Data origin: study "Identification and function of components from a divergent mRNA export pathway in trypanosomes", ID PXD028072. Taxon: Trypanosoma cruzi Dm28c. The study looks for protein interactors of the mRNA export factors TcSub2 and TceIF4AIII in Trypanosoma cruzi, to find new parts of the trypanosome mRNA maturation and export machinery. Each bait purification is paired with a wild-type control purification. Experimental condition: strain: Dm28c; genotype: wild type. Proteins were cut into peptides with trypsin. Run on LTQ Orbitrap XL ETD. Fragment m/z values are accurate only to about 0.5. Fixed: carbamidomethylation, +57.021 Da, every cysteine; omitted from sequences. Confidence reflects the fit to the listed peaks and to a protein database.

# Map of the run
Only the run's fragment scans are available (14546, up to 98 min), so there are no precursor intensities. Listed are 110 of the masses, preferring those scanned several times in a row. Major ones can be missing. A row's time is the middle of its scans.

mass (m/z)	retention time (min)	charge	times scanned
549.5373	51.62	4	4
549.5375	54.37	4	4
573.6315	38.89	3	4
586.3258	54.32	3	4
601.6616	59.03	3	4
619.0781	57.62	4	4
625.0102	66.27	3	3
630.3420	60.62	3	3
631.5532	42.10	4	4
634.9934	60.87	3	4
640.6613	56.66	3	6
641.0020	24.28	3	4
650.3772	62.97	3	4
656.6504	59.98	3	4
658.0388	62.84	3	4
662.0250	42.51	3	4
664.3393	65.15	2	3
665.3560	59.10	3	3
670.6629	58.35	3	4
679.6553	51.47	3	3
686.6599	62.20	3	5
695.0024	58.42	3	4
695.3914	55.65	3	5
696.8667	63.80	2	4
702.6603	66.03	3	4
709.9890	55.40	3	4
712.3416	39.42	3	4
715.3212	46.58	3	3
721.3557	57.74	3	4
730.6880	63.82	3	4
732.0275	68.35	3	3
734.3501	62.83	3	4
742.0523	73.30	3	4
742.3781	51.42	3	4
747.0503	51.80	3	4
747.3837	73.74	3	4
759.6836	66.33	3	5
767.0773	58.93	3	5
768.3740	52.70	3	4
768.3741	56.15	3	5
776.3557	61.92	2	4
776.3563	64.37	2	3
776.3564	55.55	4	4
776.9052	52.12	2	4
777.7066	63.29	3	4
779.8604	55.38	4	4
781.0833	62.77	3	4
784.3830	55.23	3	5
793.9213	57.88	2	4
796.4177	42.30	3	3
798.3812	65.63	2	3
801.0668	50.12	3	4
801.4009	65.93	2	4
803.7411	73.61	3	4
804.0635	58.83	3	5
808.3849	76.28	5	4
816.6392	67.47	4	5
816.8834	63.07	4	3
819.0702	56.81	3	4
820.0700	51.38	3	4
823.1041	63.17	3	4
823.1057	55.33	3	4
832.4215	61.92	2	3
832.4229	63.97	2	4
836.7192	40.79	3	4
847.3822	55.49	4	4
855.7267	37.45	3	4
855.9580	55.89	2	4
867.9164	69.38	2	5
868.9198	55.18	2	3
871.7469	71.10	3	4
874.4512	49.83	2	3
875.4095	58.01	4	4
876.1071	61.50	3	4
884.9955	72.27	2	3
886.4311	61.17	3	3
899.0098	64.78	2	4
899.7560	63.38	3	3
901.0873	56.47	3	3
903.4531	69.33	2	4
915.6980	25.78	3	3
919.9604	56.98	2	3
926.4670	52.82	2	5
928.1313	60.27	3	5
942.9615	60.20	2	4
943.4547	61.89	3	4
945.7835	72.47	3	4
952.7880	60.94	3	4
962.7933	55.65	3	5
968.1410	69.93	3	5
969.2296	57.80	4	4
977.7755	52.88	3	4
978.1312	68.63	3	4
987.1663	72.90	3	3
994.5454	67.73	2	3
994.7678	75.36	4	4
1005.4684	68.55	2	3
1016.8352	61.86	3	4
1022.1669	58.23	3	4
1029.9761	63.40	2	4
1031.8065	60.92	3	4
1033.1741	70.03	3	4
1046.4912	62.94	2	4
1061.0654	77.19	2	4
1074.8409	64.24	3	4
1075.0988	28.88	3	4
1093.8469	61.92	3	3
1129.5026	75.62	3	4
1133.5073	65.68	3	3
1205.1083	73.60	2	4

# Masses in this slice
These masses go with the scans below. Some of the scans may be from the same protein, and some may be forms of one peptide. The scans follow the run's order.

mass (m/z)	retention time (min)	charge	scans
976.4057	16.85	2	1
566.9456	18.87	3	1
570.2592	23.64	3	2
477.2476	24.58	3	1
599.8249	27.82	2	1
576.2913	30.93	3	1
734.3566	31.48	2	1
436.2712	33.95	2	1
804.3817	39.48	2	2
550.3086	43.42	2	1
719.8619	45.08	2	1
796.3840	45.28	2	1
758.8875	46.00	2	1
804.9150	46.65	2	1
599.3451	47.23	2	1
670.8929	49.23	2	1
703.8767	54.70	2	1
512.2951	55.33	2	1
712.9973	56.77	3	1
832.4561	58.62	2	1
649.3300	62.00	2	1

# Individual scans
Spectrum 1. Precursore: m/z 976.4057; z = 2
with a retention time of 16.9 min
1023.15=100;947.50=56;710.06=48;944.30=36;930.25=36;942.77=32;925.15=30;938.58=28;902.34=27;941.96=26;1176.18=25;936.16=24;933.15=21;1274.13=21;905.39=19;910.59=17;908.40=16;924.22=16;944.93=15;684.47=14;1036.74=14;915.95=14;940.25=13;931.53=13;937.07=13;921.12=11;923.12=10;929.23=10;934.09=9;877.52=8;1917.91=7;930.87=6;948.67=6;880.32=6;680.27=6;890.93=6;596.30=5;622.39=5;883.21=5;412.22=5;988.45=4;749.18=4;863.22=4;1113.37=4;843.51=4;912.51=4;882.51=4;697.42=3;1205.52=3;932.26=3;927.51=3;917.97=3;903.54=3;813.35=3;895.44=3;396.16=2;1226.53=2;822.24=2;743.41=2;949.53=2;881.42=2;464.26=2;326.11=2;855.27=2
ID: no peptide assigned

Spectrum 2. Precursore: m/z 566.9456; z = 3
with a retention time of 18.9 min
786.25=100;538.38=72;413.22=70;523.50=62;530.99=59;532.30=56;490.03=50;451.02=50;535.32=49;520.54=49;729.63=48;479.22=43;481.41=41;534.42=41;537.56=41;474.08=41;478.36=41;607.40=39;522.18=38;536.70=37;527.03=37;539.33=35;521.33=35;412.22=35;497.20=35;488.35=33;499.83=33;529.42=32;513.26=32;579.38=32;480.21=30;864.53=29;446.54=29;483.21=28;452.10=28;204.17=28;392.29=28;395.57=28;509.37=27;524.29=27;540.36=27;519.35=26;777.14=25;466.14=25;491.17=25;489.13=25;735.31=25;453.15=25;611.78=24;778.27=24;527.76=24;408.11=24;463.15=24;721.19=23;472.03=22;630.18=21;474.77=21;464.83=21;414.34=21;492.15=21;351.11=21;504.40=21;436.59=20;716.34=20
ID: KLEAHQQEQEAMTR (confidence 99%)
Source protein: Cilia- and flagella-associated protein 45 (TCDM_03323, V5BJP2)
Matched peaks: {"204.17": "y3^2", "408.11": "b10^3", "478.36": "y4", "483.21": "b8^2", "497.20": "y8^2", "579.38": "b5", "607.40": "y5", "611.78": "b10^2", "729.63": "y12^2", "735.31": "y6", "786.25": "y13^2", "864.53": "y7"}

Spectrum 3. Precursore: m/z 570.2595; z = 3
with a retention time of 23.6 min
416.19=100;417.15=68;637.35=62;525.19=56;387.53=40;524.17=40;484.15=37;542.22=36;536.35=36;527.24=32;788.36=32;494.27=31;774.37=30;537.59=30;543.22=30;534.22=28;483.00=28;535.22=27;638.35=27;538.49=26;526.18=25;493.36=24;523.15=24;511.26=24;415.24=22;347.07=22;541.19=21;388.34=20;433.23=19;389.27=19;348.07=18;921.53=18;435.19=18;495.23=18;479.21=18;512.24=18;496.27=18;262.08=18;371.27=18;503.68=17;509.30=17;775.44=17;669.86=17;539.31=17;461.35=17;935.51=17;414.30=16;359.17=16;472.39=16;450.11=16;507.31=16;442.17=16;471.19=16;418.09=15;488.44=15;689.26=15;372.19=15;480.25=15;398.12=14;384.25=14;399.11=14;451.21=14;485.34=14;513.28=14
ID: RVDSACVFHNCSTR (confidence 90%)
Source protein: Delta-1-pyrroline-5-carboxylate synthase (TCDM_02659, V5B5L8)
Matched peaks: {"371.27": "b3", "461.35": "y7^2", "523.15": "y4", "637.35": "y5", "638.35": "y5 13C", "669.86": "y11^2", "689.26": "b6", "774.37": "y6", "775.44": "y6 13C", "788.36": "b7", "921.53": "y7", "935.51": "b8"}

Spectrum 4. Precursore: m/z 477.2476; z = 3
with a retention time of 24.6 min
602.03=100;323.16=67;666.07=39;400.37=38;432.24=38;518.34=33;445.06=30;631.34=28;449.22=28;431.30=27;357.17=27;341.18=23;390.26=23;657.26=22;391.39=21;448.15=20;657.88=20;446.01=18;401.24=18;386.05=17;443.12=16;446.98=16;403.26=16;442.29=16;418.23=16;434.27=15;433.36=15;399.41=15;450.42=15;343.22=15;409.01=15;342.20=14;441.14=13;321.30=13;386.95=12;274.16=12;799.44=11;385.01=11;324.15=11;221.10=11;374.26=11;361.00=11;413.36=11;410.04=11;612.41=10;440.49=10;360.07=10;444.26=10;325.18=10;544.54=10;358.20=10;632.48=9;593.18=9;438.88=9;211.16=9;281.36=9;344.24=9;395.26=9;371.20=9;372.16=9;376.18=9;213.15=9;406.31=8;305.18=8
ID: VQDKQAELDEVR (confidence 99%)
Source protein: Cilia- and flagella-associated protein 45 (TCDM_03323, V5BJP2)
Matched peaks: {"274.16": "y2", "343.22": "b3", "400.37": "b7^2", "403.26": "y3", "518.34": "y4", "544.54": "y9^2", "602.03": "y10^2", "631.34": "y5", "632.48": "y5 13C", "666.07": "y11^2", "799.44": "b7"}

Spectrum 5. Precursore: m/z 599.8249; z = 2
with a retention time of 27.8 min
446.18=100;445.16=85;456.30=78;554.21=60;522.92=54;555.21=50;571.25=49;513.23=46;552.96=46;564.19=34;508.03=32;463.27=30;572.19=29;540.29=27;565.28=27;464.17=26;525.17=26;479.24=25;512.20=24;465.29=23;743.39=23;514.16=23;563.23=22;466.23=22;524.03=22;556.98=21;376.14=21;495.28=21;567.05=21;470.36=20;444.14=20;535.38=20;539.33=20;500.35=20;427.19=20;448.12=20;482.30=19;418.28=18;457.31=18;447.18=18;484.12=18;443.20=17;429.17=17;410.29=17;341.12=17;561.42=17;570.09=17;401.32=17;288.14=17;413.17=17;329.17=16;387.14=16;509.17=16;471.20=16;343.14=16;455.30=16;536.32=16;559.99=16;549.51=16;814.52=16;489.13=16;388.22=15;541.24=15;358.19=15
ID: AIAEDKDPLAR (confidence 98%)
Source protein: Delta-1-pyrroline-5-carboxylate synthase (TCDM_02659, V5B5L8)
Matched peaks: {"456.30": "y4", "457.31": "y4 13C", "482.30": "b5-H2O", "500.35": "b5", "508.03": "y9^2", "564.19": "y10^2", "571.25": "y5", "743.39": "b7", "814.52": "y7"}

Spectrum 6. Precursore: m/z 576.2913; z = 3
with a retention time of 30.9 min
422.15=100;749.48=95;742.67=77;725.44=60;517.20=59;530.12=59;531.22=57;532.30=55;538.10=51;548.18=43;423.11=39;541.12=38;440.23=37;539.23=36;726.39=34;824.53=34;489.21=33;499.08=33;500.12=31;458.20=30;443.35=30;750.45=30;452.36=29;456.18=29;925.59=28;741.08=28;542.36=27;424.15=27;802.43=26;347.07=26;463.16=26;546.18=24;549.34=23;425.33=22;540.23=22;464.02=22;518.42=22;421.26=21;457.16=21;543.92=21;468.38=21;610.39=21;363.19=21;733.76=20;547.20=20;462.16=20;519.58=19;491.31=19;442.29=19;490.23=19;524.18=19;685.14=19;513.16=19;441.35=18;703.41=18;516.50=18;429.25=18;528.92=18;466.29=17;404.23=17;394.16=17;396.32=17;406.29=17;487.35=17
ID: DKTDDQVTVDAAHAIK (confidence 99%)
Source protein: Isocitrate dehydrogenase [NADP] (C3747_9g229, A0A2V2XGR5)
Matched peaks: {"442.29": "b4-H2O", "452.36": "b8^2", "468.38": "y4", "513.16": "y10^2", "538.10": "y15^3", "610.39": "y6", "703.41": "b6", "725.44": "y7", "726.39": "y7 13C", "742.67": "y14^2", "802.43": "b7", "824.53": "y8", "925.59": "y9"}

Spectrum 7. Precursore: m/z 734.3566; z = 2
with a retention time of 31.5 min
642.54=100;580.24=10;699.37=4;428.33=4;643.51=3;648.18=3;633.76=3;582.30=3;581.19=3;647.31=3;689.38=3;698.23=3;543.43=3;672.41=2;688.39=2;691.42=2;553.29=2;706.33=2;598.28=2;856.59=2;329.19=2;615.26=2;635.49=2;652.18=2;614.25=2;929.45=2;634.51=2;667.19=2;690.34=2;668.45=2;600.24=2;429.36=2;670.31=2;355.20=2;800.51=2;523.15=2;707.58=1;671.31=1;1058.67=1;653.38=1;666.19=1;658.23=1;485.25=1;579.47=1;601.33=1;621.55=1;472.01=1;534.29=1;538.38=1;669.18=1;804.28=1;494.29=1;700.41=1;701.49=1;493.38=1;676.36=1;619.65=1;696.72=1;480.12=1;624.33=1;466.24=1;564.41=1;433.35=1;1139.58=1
ID: ALPQEEQEDVGPR (confidence 99%)
Source protein: Putative microtubule-associated protein (C4B63_14g246, A0A2V2VNZ1)
Matched peaks: {"428.33": "y4", "543.43": "y5", "642.54": "y11^2", "672.41": "y6"}

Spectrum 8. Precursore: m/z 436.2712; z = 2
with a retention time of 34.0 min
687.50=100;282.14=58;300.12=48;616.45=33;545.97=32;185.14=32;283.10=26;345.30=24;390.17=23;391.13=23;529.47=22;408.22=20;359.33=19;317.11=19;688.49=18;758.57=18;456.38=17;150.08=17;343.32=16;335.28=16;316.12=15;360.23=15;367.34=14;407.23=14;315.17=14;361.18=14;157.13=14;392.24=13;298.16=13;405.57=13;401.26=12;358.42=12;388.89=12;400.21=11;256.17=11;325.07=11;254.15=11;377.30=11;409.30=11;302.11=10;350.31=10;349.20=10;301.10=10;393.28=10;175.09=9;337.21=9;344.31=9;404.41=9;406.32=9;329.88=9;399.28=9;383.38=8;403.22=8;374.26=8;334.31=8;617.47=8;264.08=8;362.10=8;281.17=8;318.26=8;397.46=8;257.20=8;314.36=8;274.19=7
ID: IAASLAAVR (confidence 99%)
Source protein: Delta-1-pyrroline-5-carboxylate synthase (TCDM_02659, V5B5L8)
Matched peaks: {"157.13": "a2 or y1-H2O", "175.09": "y1", "185.14": "b2", "256.17": "b3", "274.19": "y2", "343.32": "b4", "345.30": "y3", "399.28": "y4-NH3", "456.38": "b5", "529.47": "y5", "616.45": "y6", "617.47": "y6 13C", "687.50": "y7", "688.49": "y7 13C", "758.57": "y8"}

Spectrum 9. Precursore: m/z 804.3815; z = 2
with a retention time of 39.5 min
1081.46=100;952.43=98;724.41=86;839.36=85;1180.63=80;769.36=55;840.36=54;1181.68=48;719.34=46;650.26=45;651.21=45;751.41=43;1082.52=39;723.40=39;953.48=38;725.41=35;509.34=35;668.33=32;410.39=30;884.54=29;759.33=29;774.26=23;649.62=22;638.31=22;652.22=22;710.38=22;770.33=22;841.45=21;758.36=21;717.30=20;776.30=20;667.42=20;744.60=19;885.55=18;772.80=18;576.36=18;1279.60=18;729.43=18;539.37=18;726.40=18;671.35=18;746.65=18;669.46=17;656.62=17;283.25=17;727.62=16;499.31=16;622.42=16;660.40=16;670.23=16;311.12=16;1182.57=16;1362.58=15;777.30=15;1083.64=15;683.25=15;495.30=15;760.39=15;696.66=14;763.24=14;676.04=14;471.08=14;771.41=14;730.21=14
ID: VAGTVVELDGDEM(ox)TR (confidence 99%)
Source protein: Isocitrate dehydrogenase [NADP] (C3747_9g229, A0A2V2XGR5)
Matched peaks: {"311.12": "b4-H2O", "499.31": "a6", "509.34": "b6-H2O", "638.31": "b7-H2O", "650.26": "y5-NH3", "667.42": "y5", "719.34": "y13^2", "724.41": "y6", "725.41": "y6 13C", "769.36": "b8", "770.33": "b8 13C", "839.36": "y7", "840.36": "y7 13C", "884.54": "b9", "885.55": "b9 13C", "952.43": "y8", "953.48": "y8 13C", "1081.46": "y9", "1082.52": "y9 13C", "1180.63": "y10", "1181.68": "y10 13C", "1279.60": "y11"}

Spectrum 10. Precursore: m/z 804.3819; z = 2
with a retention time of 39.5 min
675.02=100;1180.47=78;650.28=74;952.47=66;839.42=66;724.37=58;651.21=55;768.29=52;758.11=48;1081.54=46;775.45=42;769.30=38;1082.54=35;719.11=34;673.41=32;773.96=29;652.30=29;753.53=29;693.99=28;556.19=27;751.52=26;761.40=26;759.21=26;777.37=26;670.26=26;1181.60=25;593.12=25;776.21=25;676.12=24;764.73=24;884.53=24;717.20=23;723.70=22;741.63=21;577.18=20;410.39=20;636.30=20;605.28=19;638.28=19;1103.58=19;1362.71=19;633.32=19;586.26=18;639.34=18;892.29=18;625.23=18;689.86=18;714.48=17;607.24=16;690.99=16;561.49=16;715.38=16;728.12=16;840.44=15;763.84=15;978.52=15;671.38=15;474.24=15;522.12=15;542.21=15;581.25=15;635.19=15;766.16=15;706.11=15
Same precursor as scan 9 and at about the same time. Shared peaks include that scan's b9, y6, y7, y8, y9 and y10.
ID: VAGTVVELDGDEM(ox)TR (confidence 99%)
Source protein: Isocitrate dehydrogenase [NADP] (C3747_9g229, A0A2V2XGR5)
Matched peaks: {"410.39": "b5-H2O", "650.28": "y5-NH3", "724.37": "y6", "751.52": "b8-H2O", "839.42": "y7", "840.44": "y7 13C", "884.53": "b9", "952.47": "y8", "1081.54": "y9", "1082.54": "y9 13C", "1180.47": "y10", "1181.60": "y10 13C", "1362.71": "y12-H2O"}

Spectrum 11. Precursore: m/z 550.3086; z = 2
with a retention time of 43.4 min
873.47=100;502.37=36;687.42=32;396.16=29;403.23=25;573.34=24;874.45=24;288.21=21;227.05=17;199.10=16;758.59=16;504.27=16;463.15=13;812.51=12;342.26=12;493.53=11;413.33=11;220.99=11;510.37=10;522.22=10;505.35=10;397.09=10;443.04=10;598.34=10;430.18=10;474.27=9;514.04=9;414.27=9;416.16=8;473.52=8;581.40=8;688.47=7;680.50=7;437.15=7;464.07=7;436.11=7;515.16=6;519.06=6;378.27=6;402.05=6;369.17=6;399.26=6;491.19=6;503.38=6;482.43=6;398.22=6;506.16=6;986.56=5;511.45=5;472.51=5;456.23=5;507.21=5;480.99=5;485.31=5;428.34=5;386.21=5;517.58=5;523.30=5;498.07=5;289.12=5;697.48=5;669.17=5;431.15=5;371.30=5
ID: ILDANAVDLR (confidence 99%)
Source protein: Delta-1-pyrroline-5-carboxylate synthase (TCDM_02659, V5B5L8)
Matched peaks: {"199.10": "a2", "288.21": "y2", "342.26": "b3", "386.21": "y3-NH3", "403.23": "y3", "413.33": "b4", "485.31": "y4-NH3", "502.37": "y4", "503.38": "y4 13C", "510.37": "b5-NH3", "573.34": "y5", "581.40": "b6-NH3", "598.34": "b6", "687.42": "y6", "688.47": "y6 13C", "697.48": "b7", "758.59": "y7", "812.51": "b8", "873.47": "y8", "874.45": "y8 13C", "986.56": "y9"}

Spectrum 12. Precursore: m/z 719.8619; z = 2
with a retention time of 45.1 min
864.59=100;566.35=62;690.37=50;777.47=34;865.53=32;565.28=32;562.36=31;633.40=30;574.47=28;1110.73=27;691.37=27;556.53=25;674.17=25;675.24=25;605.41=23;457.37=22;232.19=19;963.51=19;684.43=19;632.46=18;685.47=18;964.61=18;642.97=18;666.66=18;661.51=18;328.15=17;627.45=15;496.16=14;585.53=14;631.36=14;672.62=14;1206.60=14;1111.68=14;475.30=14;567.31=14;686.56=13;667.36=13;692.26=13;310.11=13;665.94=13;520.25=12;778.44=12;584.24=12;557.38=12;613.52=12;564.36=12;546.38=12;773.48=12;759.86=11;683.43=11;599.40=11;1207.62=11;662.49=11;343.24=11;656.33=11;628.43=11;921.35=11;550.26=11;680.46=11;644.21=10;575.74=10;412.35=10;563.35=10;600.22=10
ID: EVVFVSSGACGIGR at M+1 (confidence 99%)
Source protein: Delta-1-pyrroline-5-carboxylate synthase (TCDM_02659, V5B5L8)
Matched peaks: {"232.19": "y2", "457.37": "b4-H2O", "475.30": "b4", "546.38": "a5", "562.36": "y5", "563.35": "y5 13C", "574.47": "b5", "605.41": "y12^2", "633.40": "y6", "661.51": "b6", "690.37": "y7", "691.37": "y7 13C", "777.47": "y8", "778.44": "y8 13C", "864.59": "y9", "865.53": "y9 13C", "963.51": "y10", "1110.73": "y11", "1111.68": "y11 13C", "1206.60": "b12", "1207.62": "b12 13C"}

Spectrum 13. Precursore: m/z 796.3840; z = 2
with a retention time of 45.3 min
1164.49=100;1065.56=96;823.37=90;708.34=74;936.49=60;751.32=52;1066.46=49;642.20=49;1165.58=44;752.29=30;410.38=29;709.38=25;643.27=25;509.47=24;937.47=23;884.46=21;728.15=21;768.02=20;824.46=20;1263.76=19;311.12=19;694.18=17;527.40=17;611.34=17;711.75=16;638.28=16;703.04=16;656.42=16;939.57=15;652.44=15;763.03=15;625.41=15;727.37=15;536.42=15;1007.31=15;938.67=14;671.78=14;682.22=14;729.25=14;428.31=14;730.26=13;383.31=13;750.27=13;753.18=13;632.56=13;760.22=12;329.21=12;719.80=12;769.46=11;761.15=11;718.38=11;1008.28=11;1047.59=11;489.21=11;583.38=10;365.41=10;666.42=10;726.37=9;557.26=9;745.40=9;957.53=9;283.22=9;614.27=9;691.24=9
Compared with scan 9, the neutral mass is about 15.99 Da lighter. The peaks in common include that scan's b8 and b9. Moved by the same mass: scan 9's y6 to 708.34, y7 to 823.37, y8 to 936.49, y9 to 1065.56, y10 to 1164.49.
ID: VAGTVVELDGDEMTR (confidence 99%)
Source protein: Isocitrate dehydrogenase [NADP] (C3747_9g229, A0A2V2XGR5)
Matched peaks: {"329.21": "b4", "410.38": "b5-H2O", "428.31": "b5", "527.40": "b6", "536.42": "y4", "632.56": "y11^2", "656.42": "b7", "708.34": "y6", "709.38": "y6 13C", "769.46": "b8", "823.37": "y7", "824.46": "y7 13C", "884.46": "b9", "936.49": "y8", "937.47": "y8 13C", "1065.56": "y9", "1066.46": "y9 13C", "1164.49": "y10", "1165.58": "y10 13C", "1263.76": "y11"}

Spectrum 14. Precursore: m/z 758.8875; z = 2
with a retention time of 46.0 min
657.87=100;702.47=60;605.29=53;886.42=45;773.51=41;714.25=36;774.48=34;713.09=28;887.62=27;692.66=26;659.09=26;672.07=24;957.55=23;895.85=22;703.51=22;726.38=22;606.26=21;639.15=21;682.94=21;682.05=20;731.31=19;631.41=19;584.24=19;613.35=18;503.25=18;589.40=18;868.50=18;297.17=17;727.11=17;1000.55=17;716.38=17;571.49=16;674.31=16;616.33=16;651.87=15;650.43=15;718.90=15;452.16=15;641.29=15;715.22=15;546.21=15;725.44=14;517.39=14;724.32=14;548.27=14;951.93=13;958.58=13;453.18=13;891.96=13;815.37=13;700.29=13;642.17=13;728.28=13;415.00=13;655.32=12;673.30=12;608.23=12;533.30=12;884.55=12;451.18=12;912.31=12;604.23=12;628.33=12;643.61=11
ID: LMEDAALANAEQIK (confidence 90%)
Source protein: Cilia- and flagella-associated protein 45 (TCDM_03323, V5BJP2)
Matched peaks: {"517.39": "y4", "613.35": "b6-H2O", "631.41": "b6", "702.47": "y6", "703.51": "y6 13C", "726.38": "b7-H2O", "773.51": "y7", "815.37": "b8", "886.42": "y8", "957.55": "y9", "958.58": "y9 13C", "1000.55": "b10"}

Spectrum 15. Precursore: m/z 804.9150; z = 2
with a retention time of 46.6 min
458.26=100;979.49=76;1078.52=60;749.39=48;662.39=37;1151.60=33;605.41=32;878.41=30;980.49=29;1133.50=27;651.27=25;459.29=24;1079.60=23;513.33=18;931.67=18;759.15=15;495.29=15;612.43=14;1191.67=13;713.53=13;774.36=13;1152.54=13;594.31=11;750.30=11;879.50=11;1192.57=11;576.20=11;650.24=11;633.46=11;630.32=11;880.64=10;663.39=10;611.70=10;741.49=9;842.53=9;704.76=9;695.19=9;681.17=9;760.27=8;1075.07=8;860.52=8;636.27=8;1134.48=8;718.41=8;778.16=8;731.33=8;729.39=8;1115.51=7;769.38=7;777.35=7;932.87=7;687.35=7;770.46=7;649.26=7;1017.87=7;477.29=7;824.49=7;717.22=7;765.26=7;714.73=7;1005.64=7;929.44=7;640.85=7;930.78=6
ID: AGTSTIVTESGFPSVR (confidence 99%)
Source protein: Delta-1-pyrroline-5-carboxylate synthase (TCDM_02659, V5B5L8)
Matched peaks: {"458.26": "y4", "459.29": "y4 13C", "513.33": "b6-H2O", "605.41": "y5", "612.43": "b7-H2O", "630.32": "b7", "662.39": "y6", "663.39": "y6 13C", "749.39": "y7", "750.30": "y7 13C", "769.38": "y15^2", "842.53": "b9-H2O", "878.41": "y8", "879.50": "y8 13C", "929.44": "b10-H2O", "979.49": "y9", "980.49": "y9 13C", "1078.52": "y10", "1079.60": "y10 13C", "1133.50": "b12-H2O", "1134.48": "b12-H2O 13C", "1151.60": "b12", "1152.54": "b12 13C", "1191.67": "y11", "1192.57": "y11 13C"}

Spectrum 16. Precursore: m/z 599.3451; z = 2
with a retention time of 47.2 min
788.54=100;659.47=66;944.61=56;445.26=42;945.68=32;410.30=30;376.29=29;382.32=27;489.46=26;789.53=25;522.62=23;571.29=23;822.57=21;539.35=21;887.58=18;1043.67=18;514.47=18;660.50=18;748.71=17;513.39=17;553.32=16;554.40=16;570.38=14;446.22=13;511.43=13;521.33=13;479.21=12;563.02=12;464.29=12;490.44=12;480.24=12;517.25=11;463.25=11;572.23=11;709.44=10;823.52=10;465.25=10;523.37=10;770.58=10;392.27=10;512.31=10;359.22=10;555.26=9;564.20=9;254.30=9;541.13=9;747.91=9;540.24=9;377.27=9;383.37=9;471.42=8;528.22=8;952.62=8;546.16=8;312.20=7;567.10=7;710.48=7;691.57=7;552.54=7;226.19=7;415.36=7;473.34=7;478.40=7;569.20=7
ID: GPVGVEGLLTQK (confidence 99%)
Source protein: Delta-1-pyrroline-5-carboxylate synthase (TCDM_02659, V5B5L8)
Matched peaks: {"226.19": "a3", "254.30": "b3", "359.22": "y3-NH3", "376.29": "y3", "377.27": "y3 13C", "382.32": "a5", "392.27": "b5-H2O", "410.30": "b5", "489.46": "y4", "521.33": "b6-H2O", "522.62": "y10^2", "539.35": "b6", "540.24": "b6 13C", "659.47": "y6", "660.50": "y6 13C", "691.57": "b8-H2O", "709.44": "b8", "788.54": "y7", "789.53": "y7 13C", "822.57": "b9", "823.52": "b9 13C", "887.58": "y8", "944.61": "y9", "945.68": "y9 13C", "1043.67": "y10"}

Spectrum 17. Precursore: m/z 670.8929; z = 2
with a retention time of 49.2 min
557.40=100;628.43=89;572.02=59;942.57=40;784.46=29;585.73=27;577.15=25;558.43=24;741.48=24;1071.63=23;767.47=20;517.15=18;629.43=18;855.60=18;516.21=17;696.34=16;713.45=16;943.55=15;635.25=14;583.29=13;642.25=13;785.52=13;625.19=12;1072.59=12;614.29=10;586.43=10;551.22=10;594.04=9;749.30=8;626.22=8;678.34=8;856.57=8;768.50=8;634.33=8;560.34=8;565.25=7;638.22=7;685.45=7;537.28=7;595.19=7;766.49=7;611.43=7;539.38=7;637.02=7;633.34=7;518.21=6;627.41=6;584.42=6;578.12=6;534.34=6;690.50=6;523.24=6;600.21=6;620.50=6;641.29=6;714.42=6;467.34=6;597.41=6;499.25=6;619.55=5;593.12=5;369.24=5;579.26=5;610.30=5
ID: VAVESNLAPSLLK (confidence 99%)
Source protein: Delta-1-pyrroline-5-carboxylate synthase (TCDM_02659, V5B5L8)
Matched peaks: {"539.38": "y5-H2O", "557.40": "y5", "558.43": "y5 13C", "583.29": "b6-NH3", "584.42": "b6-NH3 13C", "600.21": "b6", "611.43": "y6-NH3", "628.43": "y6", "629.43": "y6 13C", "685.45": "a7", "696.34": "b7-NH3", "713.45": "b7", "714.42": "b7 13C", "741.48": "y7", "766.49": "b8-H2O", "767.47": "b8-NH3", "768.50": "b8-NH3 13C", "784.46": "b8", "785.52": "b8 13C", "855.60": "y8", "856.57": "y8 13C", "942.57": "y9", "943.55": "y9 13C", "1071.63": "y10", "1072.59": "y10 13C"}

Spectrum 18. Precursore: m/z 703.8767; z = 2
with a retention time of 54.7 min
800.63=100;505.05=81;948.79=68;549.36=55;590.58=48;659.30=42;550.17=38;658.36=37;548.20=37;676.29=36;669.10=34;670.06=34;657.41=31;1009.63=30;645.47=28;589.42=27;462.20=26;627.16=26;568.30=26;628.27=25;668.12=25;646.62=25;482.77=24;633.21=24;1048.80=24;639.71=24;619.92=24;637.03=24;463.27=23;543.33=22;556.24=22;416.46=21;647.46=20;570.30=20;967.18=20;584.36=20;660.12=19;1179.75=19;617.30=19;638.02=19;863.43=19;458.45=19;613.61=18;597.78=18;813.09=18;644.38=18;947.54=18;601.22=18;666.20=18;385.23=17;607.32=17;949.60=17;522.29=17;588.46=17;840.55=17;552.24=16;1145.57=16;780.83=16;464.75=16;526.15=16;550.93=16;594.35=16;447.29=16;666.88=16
ID: NIMTFPLQSTVR (confidence 90%)
Source protein: Cilia- and flagella-associated protein 45 (TCDM_03323, V5BJP2)
Matched peaks: {"589.42": "b5-H2O", "590.58": "y5", "607.32": "b5", "800.63": "y7", "947.54": "y8", "1048.80": "y9", "1179.75": "y10"}

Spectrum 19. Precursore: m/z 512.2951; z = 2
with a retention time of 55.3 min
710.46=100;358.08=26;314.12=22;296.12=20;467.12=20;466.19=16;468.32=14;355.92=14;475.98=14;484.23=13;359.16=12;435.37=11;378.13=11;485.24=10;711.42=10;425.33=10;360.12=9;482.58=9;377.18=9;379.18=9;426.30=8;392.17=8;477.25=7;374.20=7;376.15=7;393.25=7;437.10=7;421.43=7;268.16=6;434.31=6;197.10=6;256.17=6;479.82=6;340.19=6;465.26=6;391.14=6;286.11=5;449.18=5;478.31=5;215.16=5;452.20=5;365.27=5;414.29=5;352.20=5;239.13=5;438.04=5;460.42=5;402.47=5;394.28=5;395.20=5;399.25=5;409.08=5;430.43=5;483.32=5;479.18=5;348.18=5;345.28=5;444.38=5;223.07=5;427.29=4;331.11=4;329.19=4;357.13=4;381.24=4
ID: (ac)-ATVPLPVER (confidence 80%); something unlisted (confidence 20%)
Source protein: Delta-1-pyrroline-5-carboxylate synthase (TCDM_02659, V5B5L8), if the peptide is right
Matched peaks: {"197.10": "b2-H2O", "215.16": "b2", "296.12": "b3-H2O", "314.12": "b3", "355.92": "y6^2", "710.46": "y6", "711.42": "y6 13C"}

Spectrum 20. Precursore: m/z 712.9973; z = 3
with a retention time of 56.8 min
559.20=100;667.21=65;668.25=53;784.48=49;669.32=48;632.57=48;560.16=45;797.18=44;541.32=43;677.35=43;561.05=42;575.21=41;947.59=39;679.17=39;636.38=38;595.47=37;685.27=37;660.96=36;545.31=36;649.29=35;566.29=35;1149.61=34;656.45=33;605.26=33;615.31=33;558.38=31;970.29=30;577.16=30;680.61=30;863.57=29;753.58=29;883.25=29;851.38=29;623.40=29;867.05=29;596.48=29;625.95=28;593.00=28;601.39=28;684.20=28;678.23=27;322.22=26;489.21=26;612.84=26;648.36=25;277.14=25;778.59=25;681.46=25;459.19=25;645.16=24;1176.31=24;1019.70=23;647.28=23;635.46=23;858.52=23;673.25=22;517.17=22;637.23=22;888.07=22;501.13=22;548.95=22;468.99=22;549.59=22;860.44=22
ID: NNTSNDPFTDNDGLSSLVAR (confidence 60%); something unlisted (confidence 40%)
Source protein: Delta-1-pyrroline-5-carboxylate synthase (TCDM_02659, V5B5L8), if the peptide is right
Matched peaks: {"545.31": "y5", "632.57": "y6", "753.58": "b14^2", "797.18": "b15^2", "888.07": "b17-H2O^2"}

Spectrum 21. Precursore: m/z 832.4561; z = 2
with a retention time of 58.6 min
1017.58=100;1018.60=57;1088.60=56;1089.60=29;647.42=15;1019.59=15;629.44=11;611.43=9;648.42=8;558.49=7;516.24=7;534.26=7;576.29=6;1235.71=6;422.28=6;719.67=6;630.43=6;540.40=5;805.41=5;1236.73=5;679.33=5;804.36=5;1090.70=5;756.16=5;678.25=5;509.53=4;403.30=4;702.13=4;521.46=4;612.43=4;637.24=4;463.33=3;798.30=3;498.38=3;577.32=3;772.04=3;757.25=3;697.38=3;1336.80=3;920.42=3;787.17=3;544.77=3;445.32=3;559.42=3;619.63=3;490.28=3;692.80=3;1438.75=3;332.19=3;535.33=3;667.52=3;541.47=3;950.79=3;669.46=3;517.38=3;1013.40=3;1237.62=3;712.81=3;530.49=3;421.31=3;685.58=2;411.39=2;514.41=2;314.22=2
ID: LITTFAPDNAVVFGAK (confidence 99%)
Source protein: Delta-1-pyrroline-5-carboxylate synthase (TCDM_02659, V5B5L8)
Matched peaks: {"403.30": "y8^2", "411.39": "b4-H2O", "422.28": "y4", "521.46": "y5", "558.49": "b5-H2O", "559.42": "b5-H2O 13C", "576.29": "b5", "577.32": "b5 13C", "629.44": "b6-H2O", "647.42": "b6", "648.42": "b6 13C", "805.41": "y8", "1017.58": "y10", "1018.60": "y10 13C", "1088.60": "y11", "1089.60": "y11 13C", "1235.71": "y12", "1236.73": "y12 13C", "1336.80": "y13"}

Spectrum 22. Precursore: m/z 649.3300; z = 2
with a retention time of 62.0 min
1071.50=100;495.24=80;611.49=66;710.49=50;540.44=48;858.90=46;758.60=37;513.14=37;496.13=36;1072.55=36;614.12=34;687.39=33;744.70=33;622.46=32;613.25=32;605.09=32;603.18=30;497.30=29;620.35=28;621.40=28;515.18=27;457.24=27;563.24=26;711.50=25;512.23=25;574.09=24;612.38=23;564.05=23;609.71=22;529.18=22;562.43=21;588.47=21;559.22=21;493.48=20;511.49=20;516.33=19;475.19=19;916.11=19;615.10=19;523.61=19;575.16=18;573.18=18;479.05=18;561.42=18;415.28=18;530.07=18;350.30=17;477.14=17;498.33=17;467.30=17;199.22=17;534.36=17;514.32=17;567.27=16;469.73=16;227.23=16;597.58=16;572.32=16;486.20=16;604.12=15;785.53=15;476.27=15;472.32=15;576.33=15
ID: LIDDMVAYVMK (confidence 99%)
Source protein: Isocitrate dehydrogenase [NADP] (C3747_9g229, A0A2V2XGR5)
Matched peaks: {"199.22": "a2", "227.23": "b2", "457.24": "b4", "479.05": "y8^2", "540.44": "y4", "588.47": "b5", "611.49": "y5", "612.38": "y5 13C", "687.39": "b6", "710.49": "y6", "711.50": "y6 13C", "758.60": "b7", "1071.50": "y9", "1072.55": "y9 13C"}

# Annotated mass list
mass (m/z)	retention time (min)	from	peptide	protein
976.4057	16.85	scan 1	not assigned	-
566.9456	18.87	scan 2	KLEAHQQEQEAMTR	Cilia- and flagella-associated protein 45 (V5BJP2)
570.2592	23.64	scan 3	RVDSACVFHNCSTR	Delta-1-pyrroline-5-carboxylate synthase (V5B5L8)
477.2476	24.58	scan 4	VQDKQAELDEVR	Cilia- and flagella-associated protein 45 (V5BJP2)
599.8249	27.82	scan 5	AIAEDKDPLAR	Delta-1-pyrroline-5-carboxylate synthase (V5B5L8)
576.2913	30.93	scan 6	DKTDDQVTVDAAHAIK	Isocitrate dehydrogenase [NADP] (A0A2V2XGR5)
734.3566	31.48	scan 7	ALPQEEQEDVGPR	Putative microtubule-associated protein (A0A2V2VNZ1)
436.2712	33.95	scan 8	IAASLAAVR	Delta-1-pyrroline-5-carboxylate synthase (V5B5L8)
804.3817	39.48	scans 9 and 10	VAGTVVELDGDEM(ox)TR	Isocitrate dehydrogenase [NADP] (A0A2V2XGR5)
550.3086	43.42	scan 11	ILDANAVDLR	Delta-1-pyrroline-5-carboxylate synthase (V5B5L8)
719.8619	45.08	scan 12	EVVFVSSGACGIGR at M+1	Delta-1-pyrroline-5-carboxylate synthase (V5B5L8)
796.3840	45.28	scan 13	VAGTVVELDGDEMTR	Isocitrate dehydrogenase [NADP] (A0A2V2XGR5)
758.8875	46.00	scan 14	LMEDAALANAEQIK	Cilia- and flagella-associated protein 45 (V5BJP2)
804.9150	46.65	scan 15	AGTSTIVTESGFPSVR	Delta-1-pyrroline-5-carboxylate synthase (V5B5L8)
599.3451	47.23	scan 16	GPVGVEGLLTQK	Delta-1-pyrroline-5-carboxylate synthase (V5B5L8)
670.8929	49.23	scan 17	VAVESNLAPSLLK	Delta-1-pyrroline-5-carboxylate synthase (V5B5L8)
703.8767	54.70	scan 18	NIMTFPLQSTVR	Cilia- and flagella-associated protein 45 (V5BJP2)
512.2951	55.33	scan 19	(ac)-ATVPLPVER (uncertain)	Delta-1-pyrroline-5-carboxylate synthase (V5B5L8), if the peptide is right
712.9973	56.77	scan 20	NNTSNDPFTDNDGLSSLVAR (uncertain)	Delta-1-pyrroline-5-carboxylate synthase (V5B5L8), if the peptide is right
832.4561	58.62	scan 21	LITTFAPDNAVVFGAK	Delta-1-pyrroline-5-carboxylate synthase (V5B5L8)
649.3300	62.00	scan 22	LIDDMVAYVMK	Isocitrate dehydrogenase [NADP] (A0A2V2XGR5)

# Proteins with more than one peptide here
- Scans 2, 4, 14 and 18: 4 peptides of Cilia- and flagella-associated protein 45 (TCDM_03323, V5BJP2). These scans cover residues 58-69, 210-223, 246-259 and 314-325 of its 483 residues.
- Scans 3, 5, 8, 11, 12, 15, 16, 17 and 21: 9 peptides of Delta-1-pyrroline-5-carboxylate synthase (TCDM_02659, V5B5L8). These scans cover residues 32-47, 65-78, 226-241, 253-261, 353-375, 393-403, 665-678 and 702-713 of its 752 residues. Scans 19 and 20 may belong here too.
- Scans 6, 9, 10, 13 and 22: 3 peptides of Isocitrate dehydrogenase [NADP] (C3747_9g229, A0A2V2XGR5). These scans cover residues 7-21, 51-66 and 250-260 of its 414 residues.